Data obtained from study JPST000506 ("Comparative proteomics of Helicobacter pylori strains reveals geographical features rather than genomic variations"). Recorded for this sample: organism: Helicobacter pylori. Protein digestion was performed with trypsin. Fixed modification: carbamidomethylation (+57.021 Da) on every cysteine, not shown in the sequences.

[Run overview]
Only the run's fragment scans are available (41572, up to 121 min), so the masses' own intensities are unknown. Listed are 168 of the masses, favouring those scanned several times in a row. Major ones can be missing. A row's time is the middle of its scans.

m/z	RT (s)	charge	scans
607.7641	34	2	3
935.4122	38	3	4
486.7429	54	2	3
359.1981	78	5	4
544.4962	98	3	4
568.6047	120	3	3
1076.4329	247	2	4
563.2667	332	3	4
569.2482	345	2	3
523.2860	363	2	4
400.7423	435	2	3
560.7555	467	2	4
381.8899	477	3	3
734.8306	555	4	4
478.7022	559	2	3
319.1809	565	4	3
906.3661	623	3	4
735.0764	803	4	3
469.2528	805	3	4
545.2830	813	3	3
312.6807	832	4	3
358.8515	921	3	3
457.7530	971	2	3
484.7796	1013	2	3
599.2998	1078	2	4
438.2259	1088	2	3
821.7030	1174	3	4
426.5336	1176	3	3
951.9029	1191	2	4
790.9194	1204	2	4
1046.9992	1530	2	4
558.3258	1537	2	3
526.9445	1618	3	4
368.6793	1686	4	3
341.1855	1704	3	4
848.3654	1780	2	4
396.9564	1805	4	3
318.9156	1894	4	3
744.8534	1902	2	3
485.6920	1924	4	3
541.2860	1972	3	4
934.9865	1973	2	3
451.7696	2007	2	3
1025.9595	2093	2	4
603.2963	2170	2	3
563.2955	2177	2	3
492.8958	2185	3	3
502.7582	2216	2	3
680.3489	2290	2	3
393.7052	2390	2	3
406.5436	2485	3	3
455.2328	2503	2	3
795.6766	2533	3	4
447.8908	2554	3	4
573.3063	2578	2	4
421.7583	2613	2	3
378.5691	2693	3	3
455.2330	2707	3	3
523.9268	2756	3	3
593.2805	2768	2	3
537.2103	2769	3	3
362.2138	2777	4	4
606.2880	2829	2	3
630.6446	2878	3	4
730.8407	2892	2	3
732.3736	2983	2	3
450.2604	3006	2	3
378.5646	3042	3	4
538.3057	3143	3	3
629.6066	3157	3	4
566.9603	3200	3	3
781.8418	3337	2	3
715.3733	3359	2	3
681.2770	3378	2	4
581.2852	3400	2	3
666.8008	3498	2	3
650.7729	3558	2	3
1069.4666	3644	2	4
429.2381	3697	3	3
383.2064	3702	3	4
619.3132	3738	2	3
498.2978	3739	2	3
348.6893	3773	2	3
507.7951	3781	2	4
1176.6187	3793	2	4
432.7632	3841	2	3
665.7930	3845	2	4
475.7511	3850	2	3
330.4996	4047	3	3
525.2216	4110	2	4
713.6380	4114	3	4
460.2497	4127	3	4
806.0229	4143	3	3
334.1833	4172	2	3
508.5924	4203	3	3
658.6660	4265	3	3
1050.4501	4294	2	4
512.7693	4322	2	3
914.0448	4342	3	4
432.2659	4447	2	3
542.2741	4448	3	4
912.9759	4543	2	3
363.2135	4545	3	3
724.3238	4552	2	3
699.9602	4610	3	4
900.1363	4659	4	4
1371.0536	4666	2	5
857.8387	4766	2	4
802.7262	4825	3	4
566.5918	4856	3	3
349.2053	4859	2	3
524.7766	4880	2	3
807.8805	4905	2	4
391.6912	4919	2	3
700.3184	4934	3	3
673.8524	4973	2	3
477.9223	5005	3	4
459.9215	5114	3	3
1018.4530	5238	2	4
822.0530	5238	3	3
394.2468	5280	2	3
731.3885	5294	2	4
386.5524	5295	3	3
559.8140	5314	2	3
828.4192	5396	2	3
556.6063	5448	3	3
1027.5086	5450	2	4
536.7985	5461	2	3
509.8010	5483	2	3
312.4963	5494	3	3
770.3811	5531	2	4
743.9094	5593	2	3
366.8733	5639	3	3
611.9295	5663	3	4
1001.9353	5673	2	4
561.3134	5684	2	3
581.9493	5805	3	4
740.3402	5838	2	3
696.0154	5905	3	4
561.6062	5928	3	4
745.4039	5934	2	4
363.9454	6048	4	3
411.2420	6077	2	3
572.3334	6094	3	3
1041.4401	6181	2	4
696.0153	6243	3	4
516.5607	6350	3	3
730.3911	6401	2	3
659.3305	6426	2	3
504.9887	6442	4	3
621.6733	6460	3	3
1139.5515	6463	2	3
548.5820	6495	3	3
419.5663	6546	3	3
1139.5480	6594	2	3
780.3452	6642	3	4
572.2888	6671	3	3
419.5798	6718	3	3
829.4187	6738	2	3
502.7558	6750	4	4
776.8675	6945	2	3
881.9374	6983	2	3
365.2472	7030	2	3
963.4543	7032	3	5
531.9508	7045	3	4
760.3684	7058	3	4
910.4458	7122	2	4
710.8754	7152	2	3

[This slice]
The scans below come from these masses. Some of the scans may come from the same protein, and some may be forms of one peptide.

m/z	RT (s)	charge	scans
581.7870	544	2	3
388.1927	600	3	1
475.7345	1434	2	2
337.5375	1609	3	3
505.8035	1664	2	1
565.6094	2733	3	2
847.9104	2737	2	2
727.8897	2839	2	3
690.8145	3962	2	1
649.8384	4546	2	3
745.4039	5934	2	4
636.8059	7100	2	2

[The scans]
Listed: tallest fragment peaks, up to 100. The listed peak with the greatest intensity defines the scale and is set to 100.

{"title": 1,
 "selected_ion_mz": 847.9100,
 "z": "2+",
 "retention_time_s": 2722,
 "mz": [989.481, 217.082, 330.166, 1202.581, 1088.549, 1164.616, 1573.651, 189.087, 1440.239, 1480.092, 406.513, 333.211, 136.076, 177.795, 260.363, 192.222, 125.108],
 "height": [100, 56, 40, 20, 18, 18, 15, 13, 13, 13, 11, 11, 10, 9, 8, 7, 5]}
Possible peptides:
- SEIYNVGYNQGHSVK, 90%
Fragment annotation: Imm-Y (136.076); a2 (189.087); b2 (217.082); b3 (330.166); y3 (333.211); y9 (989.481); y10 (1088.549); y11 (1202.581)

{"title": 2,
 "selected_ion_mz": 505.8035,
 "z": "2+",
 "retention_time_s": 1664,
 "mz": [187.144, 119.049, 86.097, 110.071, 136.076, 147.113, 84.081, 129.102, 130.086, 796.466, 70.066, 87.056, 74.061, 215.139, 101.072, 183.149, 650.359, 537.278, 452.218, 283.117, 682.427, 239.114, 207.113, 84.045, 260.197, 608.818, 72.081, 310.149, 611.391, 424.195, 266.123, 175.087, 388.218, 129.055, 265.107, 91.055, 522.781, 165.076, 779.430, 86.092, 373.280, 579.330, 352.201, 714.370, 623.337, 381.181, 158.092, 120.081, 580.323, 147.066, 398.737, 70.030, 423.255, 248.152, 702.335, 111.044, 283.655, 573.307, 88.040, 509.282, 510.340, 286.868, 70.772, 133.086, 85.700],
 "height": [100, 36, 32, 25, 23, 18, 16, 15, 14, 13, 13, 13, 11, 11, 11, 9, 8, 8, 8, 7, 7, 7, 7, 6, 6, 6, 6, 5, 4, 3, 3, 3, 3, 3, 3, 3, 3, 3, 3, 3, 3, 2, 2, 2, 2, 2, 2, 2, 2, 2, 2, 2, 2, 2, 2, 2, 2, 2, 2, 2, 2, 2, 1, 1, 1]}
Possible peptides:
- TLNATHLIK, 99%
Fragment annotation: a1 (74.061); Imm-K-NH3 (84.081); Imm-L/I (86.097); Imm-N (87.056); Imm-H (110.071); y1-H2O (129.102); y1-NH3 (130.086); y1 (147.113); a2 (187.144); b2 (215.139); int. TH (239.114); y2 (260.197); int. ATH (310.149); y3 (373.280); y7^2 (398.737); int. NATH (424.195); y4 (510.340); y5 (611.391); y6 (682.427); y7 (796.466)

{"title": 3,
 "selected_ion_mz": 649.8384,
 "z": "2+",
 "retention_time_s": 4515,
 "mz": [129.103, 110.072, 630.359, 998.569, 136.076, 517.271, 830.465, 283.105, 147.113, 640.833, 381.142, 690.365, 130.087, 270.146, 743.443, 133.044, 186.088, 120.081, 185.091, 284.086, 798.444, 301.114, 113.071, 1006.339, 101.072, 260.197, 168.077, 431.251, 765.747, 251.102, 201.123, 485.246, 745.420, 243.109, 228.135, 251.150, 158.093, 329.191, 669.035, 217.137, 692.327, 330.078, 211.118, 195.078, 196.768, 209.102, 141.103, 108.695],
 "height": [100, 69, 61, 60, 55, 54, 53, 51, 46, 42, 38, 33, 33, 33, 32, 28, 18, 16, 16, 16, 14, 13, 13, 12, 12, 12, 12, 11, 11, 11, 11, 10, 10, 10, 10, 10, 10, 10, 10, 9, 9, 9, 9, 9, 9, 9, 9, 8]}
Possible peptides:
- QGDPASLIANNAK, 99%
Fragment annotation: a1 (101.072); y1-H2O (129.103); y1-NH3 (130.087); y1 (147.113); a2 (158.093); b2-H2O (168.077); b2 (186.088); y2-NH3 (201.123); b3-H2O (283.105); b3-NH3 (284.086); b3 (301.114); b4-NH3 (381.142); y5 (517.271); y6 (630.359); prec-H2O^2 (640.833); y7 (743.443); y8 (830.465); y10 (998.569)

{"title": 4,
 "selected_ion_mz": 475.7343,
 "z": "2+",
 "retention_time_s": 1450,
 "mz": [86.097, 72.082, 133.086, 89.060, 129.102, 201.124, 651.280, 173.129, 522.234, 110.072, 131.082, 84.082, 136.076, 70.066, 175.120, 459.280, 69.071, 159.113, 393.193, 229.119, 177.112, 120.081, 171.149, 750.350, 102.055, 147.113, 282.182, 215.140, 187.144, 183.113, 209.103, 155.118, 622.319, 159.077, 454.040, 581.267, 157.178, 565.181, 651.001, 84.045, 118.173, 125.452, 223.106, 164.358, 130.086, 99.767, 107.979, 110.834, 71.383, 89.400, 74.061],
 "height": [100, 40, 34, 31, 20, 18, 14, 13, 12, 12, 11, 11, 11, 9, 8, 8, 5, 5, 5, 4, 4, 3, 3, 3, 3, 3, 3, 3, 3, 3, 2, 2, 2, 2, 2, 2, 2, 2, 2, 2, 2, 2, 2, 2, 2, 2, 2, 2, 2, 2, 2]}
Possible peptides:
- ISVEESMR, 99%
Fragment annotation: Imm-V (72.082); Imm-E-H2O (84.045); Imm-L/I (86.097); Imm-E (102.055); a2 (173.129); y1 (175.120); b2-H2O (183.113); b2 (201.124); int. VE (229.119); b3-H2O (282.182); y3 (393.193); y4 (522.234); y5 (651.280); y6 (750.350)

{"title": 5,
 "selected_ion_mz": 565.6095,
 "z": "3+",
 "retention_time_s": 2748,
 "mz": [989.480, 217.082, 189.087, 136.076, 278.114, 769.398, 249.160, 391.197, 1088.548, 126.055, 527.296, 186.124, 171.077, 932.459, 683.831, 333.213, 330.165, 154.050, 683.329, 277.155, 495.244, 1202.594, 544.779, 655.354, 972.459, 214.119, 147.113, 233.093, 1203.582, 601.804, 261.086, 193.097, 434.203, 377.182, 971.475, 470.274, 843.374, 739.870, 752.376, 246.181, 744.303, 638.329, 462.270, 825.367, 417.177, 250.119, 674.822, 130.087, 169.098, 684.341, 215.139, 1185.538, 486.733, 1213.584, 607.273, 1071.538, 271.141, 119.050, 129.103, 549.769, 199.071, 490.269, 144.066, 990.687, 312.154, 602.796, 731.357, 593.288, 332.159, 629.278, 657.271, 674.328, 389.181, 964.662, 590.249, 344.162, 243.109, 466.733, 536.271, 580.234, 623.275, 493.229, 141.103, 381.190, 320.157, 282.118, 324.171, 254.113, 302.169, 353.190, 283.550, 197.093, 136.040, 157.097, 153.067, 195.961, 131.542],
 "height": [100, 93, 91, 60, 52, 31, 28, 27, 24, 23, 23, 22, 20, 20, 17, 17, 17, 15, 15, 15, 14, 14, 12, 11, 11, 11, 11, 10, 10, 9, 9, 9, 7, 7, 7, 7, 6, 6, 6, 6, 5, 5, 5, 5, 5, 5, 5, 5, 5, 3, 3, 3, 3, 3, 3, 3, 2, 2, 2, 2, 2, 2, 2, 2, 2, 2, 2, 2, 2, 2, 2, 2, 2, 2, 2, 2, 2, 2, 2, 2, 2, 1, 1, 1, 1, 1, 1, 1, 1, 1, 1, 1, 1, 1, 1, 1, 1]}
The same neutral mass as scan 1, at another charge and at about the same time. Shared peaks include scan 1's b2, b3, y3, y9, y10 and y11.
Possible peptides:
- SEIYNVGYNQGHSVK, 99%
Fragment annotation: y1-H2O (129.103); y1-NH3 (130.087); Imm-Y (136.076); y1 (147.113); int. VG (157.097); int. NV-CO (186.124); a2 (189.087); b2-H2O (199.071); int. NV (214.119); b2 (217.082); int. NQ (243.109); y2 (246.181); int. IY-CO (249.160); int. YN-CO (250.119); int. NVG (271.141); int. IY (277.155); int. YN (278.114); int. GHS (282.118); a3 (302.169); b3-H2O (312.154); b3 (330.165); y3 (333.213); int. YNV (377.182); int. GHSV (381.190); int. IYN (391.197); int. YNVG (434.203); y8^2 (466.733); y4 (470.274); y9-NH3^2 (486.733); int. IYNV (490.269); b4 (493.229); y9^2 (495.244); y5 (527.296); y10^2 (544.779); b5-NH3 (590.249); y11-NH3^2 (593.288); y11^2 (601.804); b5 (607.273); y6-NH3 (638.329); y6 (655.354); y12-H2O^2 (674.328); y12-NH3^2 (674.822); y12^2 (683.329); y12^2 isotope (683.831); y13-NH3^2 (731.357); y13^2 (739.870); y7-NH3 (752.376); y7 (769.398); y8 (932.459); y9-H2O (971.475); y9-NH3 (972.459); y9 (989.480); y10 (1088.548); y11 (1202.594)

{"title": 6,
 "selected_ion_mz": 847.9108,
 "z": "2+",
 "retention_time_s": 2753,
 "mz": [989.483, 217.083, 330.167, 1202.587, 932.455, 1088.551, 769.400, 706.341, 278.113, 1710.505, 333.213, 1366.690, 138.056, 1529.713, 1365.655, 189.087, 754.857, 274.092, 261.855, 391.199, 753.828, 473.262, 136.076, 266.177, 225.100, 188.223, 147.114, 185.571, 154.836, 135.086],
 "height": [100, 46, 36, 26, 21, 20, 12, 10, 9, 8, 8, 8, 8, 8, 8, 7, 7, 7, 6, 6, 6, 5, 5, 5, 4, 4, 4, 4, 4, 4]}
Same neutral mass as scan 5, in a different charge state and at about the same time. Recurring here: that scan's b3, y1, y3, y7, y8, y9, y10 and y11.
Possible peptides:
- SEIYNVGYNQGHSVK, 99%
Fragment annotation: Imm-Y (136.076); y1 (147.114); a2 (189.087); b2 (217.083); int. HS (225.100); int. YN (278.113); b3 (330.167); y3 (333.213); int. IYN (391.199); b6 (706.341); y7 (769.400); y8 (932.455); y9 (989.483); y10 (1088.551); y11 (1202.587); y12 (1365.655)

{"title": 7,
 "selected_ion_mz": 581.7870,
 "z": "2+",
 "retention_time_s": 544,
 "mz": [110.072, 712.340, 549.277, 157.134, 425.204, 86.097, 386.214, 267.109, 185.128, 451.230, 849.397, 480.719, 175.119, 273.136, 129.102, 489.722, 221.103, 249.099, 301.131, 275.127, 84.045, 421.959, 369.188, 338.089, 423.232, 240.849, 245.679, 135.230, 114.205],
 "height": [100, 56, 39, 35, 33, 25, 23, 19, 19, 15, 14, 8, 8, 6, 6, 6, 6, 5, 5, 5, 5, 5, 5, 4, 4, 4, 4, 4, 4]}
Possible peptides:
- ALEHYYPNR, 99%
Fragment annotation: Imm-E-H2O (84.045); Imm-L/I (86.097); Imm-H (110.072); a2 (157.134); y1 (175.119); b2 (185.128); int. EH-H2O (249.099); int. EH (267.109); int. HY-CO (273.136); int. HY (301.131); y3-NH3 (369.188); y3 (386.214); a4 (423.232); y6^2 (425.204); b4 (451.230); y7-H2O^2 (480.719); y7^2 (489.722); y4 (549.277); y5 (712.340); y6 (849.397)

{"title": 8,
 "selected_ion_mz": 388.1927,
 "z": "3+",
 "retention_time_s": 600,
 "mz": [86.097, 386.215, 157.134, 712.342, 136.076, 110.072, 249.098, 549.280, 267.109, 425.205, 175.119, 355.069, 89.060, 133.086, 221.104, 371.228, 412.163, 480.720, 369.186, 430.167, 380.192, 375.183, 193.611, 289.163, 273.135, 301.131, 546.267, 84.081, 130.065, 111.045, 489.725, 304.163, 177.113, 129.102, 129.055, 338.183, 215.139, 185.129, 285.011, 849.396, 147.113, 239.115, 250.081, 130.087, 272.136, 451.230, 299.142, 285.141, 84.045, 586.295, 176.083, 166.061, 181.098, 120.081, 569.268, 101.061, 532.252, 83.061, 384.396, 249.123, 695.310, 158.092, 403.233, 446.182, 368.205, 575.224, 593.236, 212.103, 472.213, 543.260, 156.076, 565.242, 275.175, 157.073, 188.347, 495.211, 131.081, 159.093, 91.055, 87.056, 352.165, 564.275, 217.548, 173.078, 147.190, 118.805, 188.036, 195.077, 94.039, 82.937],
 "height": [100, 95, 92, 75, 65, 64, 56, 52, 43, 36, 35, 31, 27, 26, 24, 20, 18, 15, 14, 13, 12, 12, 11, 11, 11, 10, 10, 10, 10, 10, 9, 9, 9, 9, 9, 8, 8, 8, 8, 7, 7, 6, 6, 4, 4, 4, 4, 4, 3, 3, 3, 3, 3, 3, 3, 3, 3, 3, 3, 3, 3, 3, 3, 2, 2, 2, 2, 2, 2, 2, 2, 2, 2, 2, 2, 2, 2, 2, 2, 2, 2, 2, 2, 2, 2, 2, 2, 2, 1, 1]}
Same neutral mass as scan 7, in a different charge state. The peaks in common include scan 7's b4, y1, y3, y4, y5, y6, y6^2 and y7^2.
Possible peptides:
- ALEHYYPNR, 99%
Fragment annotation: Imm-E-H2O (84.045); Imm-L/I (86.097); Imm-N (87.056); Imm-H (110.072); Imm-Y (136.076); a2 (157.134); y1-NH3 (158.092); y1 (175.119); b2 (185.129); y3^2 (193.611); int. PN (212.103); int. EH-CO (239.115); int. EH-H2O (249.098); int. EH (267.109); y2-NH3 (272.136); int. HY-CO (273.135); y2 (289.163); int. HY (301.131); y3-H2O (368.205); y3-NH3 (369.186); int. LEH (380.192); y3 (386.215); y6^2 (425.205); b4 (451.230); y7-H2O^2 (480.720); y7^2 (489.725); y4-NH3 (532.252); int. LEHY (543.260); y8^2 (546.267); y4 (549.280); int. EHYY (593.236); y5-NH3 (695.310); y5 (712.342); y6 (849.396)

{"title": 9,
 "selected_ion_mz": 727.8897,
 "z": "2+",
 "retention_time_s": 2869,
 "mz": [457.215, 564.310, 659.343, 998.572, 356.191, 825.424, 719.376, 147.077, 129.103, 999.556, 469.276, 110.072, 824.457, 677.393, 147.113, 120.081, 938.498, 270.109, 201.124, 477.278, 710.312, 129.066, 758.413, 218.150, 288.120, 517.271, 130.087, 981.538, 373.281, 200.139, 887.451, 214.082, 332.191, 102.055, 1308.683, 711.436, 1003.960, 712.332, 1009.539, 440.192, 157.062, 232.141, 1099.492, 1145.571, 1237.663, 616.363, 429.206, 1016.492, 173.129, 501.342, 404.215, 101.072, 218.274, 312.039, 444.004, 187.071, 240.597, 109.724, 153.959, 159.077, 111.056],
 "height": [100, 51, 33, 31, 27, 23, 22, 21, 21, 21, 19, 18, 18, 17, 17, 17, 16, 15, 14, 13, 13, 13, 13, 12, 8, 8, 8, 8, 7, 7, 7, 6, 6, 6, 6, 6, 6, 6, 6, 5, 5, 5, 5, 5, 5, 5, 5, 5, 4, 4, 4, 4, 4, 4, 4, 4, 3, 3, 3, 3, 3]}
Compared with scan 3, the neutral mass is about 156.10 Da heavier. The peaks in common include that scan's y1, y5 and y10. Shifted by that mass: that scan's b3 to 457.215 (b4 here).
Possible peptides:
- RQGDPASLIANNAK, 99%
Fragment annotation: Imm-Q (101.072); y1-H2O (129.103); y1-NH3 (130.087); y1 (147.113); y2-H2O (200.139); y2-NH3 (201.124); y2 (218.150); int. GDP (270.109); y3 (332.191); b8-H2O^2 (404.215); y4-NH3 (429.206); b4-NH3 (440.192); b4 (457.215); y5 (517.271); b7 (712.332); prec-NH3^2 (719.376); b8 (825.424); b9 (938.498); y10-NH3 (981.538); y10 (998.572); b10 (1009.539); b13 (1308.683)
Looks chimeric with: SSGELESHTDSPEFISSSKR, 3+, precursor 727.34. Ions: y4 (477.278); y5 (564.310); y6 (677.393); y7 (824.457)

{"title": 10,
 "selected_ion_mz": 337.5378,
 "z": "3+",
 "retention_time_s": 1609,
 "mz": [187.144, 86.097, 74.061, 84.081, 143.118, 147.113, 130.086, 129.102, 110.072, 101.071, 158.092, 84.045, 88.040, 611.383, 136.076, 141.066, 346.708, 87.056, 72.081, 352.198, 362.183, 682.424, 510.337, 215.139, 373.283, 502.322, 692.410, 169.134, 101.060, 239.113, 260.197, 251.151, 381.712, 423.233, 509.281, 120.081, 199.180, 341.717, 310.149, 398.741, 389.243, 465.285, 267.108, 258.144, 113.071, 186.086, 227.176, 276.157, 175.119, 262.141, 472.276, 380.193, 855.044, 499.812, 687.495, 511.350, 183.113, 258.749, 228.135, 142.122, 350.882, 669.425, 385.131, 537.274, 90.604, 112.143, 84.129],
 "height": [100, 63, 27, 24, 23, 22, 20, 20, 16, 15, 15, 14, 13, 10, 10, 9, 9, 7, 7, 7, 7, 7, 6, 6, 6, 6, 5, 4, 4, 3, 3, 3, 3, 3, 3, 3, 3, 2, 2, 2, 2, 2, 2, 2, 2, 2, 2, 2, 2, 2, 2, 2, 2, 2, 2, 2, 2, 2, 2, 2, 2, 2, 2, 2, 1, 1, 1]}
The same neutral mass as scan 2, at another charge. The peaks in common include scan 2's b2, y1, y2, y3, y4, y5, y6 and y7^2.
Possible peptides:
- TLNATHLIK, 99%
Fragment annotation: y1^2 (74.061); Imm-K-NH3 (84.081); Imm-L/I (86.097); Imm-N (87.056); Imm-H (110.072); y1-H2O (129.102); y1-NH3 (130.086); y1 (147.113); int. NA-CO (158.092); int. NA (186.086); y3^2 (187.144); int. LI-CO (199.180); b2 (215.139); int. LI (227.176); int. LN (228.135); int. TH (239.113); int. HL (251.151); y2 (260.197); int. ATH (310.149); y6^2 (341.717); int. THL (352.198); y3 (373.283); y7^2 (398.741); int. ATHL (423.233); int. THLI (465.285); y4 (510.337); y5 (611.383); y6 (682.424)

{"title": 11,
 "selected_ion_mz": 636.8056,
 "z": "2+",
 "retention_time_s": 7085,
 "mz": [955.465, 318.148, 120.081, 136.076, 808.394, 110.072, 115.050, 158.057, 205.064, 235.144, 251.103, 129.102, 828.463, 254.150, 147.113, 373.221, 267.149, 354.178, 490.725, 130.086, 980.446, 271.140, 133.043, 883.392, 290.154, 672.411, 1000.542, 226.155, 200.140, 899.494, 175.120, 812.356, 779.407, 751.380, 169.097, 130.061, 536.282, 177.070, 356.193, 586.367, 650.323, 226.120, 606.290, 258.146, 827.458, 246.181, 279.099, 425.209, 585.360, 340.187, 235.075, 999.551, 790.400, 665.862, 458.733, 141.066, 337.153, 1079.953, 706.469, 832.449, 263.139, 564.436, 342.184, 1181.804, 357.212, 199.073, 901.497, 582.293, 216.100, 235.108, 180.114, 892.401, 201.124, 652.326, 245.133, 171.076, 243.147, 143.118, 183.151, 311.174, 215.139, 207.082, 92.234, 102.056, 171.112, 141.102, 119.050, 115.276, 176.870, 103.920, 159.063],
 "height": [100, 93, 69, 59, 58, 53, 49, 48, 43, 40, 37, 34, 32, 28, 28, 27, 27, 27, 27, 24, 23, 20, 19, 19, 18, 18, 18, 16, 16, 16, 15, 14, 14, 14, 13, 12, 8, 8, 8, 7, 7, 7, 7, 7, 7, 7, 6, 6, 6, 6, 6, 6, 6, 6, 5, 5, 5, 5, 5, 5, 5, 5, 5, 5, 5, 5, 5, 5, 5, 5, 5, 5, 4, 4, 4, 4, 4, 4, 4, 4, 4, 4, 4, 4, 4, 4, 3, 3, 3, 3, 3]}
Possible peptides:
- M[Oxidation]GIFGTNYPTR, 99%
Fragment annotation: Imm-F (120.081); Imm-Y (136.076); b2-CH4SO (141.066); y1 (175.120); a2 (177.070); b2 (205.064); b3-CH4SO (254.150); a3 (290.154); b3 (318.148); y3-NH3 (356.193); y3 (373.221); y4 (536.282); y5 (650.323); y6 (751.380); y7-H2O (790.400); y7 (808.394); y8 (955.465)

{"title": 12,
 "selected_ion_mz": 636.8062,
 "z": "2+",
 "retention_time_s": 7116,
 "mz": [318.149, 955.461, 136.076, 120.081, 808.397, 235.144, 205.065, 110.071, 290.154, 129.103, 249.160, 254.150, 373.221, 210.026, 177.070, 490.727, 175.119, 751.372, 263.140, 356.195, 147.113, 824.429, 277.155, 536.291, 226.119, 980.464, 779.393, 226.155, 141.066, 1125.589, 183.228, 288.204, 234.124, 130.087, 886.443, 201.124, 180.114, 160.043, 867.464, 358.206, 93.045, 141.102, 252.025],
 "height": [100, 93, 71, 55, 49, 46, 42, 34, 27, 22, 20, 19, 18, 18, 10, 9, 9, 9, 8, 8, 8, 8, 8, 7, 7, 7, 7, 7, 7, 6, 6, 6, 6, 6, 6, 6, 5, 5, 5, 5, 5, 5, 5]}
The same precursor as scan 11. Recurring here: scan 11's b2, b3, y1, y3, y6, y7 and y8.
Possible peptides:
- M[Oxidation]GIFGTNYPTR, 99%
Fragment annotation: Imm-F (120.081); Imm-Y (136.076); b2-CH4SO (141.066); y1 (175.119); a2 (177.070); b2 (205.065); b3-CH4SO (254.150); a3 (290.154); b3 (318.149); y3-NH3 (356.195); y3 (373.221); y6 (751.372); y7 (808.397); y8 (955.461)

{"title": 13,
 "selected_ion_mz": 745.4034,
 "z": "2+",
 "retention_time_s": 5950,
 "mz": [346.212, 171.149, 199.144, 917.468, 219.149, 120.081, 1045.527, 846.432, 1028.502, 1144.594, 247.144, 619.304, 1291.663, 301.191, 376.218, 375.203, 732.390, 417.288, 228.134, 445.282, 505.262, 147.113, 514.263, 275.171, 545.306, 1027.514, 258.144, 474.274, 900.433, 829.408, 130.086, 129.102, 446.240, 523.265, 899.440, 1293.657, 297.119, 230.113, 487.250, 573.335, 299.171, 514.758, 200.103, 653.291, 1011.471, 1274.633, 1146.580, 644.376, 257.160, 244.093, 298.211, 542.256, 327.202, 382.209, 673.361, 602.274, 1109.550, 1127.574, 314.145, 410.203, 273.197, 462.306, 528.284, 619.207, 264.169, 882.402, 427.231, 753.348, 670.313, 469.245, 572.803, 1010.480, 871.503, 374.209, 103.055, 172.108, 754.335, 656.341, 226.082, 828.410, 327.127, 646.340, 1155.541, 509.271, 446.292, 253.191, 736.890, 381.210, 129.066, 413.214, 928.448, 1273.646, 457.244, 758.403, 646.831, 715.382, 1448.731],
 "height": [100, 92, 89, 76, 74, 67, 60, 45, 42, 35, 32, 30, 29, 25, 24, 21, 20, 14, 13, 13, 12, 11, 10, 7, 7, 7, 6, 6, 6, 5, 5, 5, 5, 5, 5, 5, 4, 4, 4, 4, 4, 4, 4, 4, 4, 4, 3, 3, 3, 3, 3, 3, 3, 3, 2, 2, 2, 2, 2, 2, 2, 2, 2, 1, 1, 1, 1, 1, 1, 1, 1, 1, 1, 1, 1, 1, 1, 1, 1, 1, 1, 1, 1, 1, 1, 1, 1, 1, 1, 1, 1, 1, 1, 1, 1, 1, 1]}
Possible peptides:
- VVFVQANLNETQK, 99%
Fragment annotation: Imm-F (120.081); y1-H2O (129.102); y1-NH3 (130.086); y1 (147.113); a2 (171.149); int. QA-CO (172.108); b2 (199.144); int. QA (200.103); int. VF-CO (219.149); int. NE-H2O (226.082); int. VQ (228.134); int. TQ (230.113); int. NE (244.093); int. VF (247.144); y2-H2O (257.160); y2-NH3 (258.144); y2 (275.171); int. VQA (299.171); int. QAN (314.145); b3 (346.212); int. FVQ (375.203); y3 (376.218); int. VQAN (413.214); a4 (417.288); int. QANL (427.231); b4 (445.282); int. FVQA (446.240); int. VFVQ (474.274); y4-H2O (487.250); y4 (505.262); y9-H2O^2 (514.263); y9-NH3^2 (514.758); y9^2 (523.265); y10^2 (572.803); b5 (573.335); y5-NH3 (602.274); y5 (619.304); b6 (644.376); y11^2 (646.340); y6 (732.390); prec-NH3^2 (736.890); y7-NH3 (829.408); y7 (846.432); b8 (871.503); y8 (917.468); y9-H2O (1027.514); y9-NH3 (1028.502); y9 (1045.527); y10-NH3 (1127.574); y10 (1144.594); y11-H2O (1273.646); y11-NH3 (1274.633); y11 (1291.663)

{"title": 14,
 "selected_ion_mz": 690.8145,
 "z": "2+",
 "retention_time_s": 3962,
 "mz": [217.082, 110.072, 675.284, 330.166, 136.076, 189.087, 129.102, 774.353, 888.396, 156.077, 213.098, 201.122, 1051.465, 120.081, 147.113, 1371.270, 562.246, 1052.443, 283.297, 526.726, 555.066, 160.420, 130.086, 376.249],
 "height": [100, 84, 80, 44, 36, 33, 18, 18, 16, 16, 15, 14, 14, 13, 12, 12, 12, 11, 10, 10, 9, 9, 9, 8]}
Relative to scan 1, the neutral mass is about 314.19 Da lighter. The peaks in common include scan 1's b2 and b3. Moved by the same mass: scan 1's y9 to 675.284 (y6 here), y10 to 774.353 (y7 here), y11 to 888.396 (y8 here).
Possible peptides:
- SEIYNVGYNQGH, 99%
Fragment annotation: Imm-H (110.072); Imm-Y (136.076); y1 (156.077); a2 (189.087); y2 (213.098); b2 (217.082); b3 (330.166); y6 (675.284); y7 (774.353); y8 (888.396); y9 (1051.465)

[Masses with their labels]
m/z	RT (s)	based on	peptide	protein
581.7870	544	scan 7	ALEHYYPNR	galE
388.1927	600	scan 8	ALEHYYPNR	galE
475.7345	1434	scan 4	ISVEESMR	a variant or close relative of galE
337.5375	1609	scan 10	TLNATHLIK	galE
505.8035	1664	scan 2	TLNATHLIK	galE
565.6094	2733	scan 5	SEIYNVGYNQGHSVK	galE
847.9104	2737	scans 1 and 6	SEIYNVGYNQGHSVK	galE
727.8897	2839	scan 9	RQGDPASLIANNAK	galE
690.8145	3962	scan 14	SEIYNVGYNQGH	galE
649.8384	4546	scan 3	QGDPASLIANNAK	galE
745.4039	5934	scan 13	VVFVQANLNETQK	galE
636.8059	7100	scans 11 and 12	M[Oxidation]GIFGTNYPTR	galE

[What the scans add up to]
- Scans 1, 2, 3, 4, 5, 6, 7, 8, 9, 10, 11, 12, 13 and 14: 9 peptides of UDP-glucose 4-epimerase (galE, A0A7K1P1I9) or of its close relatives.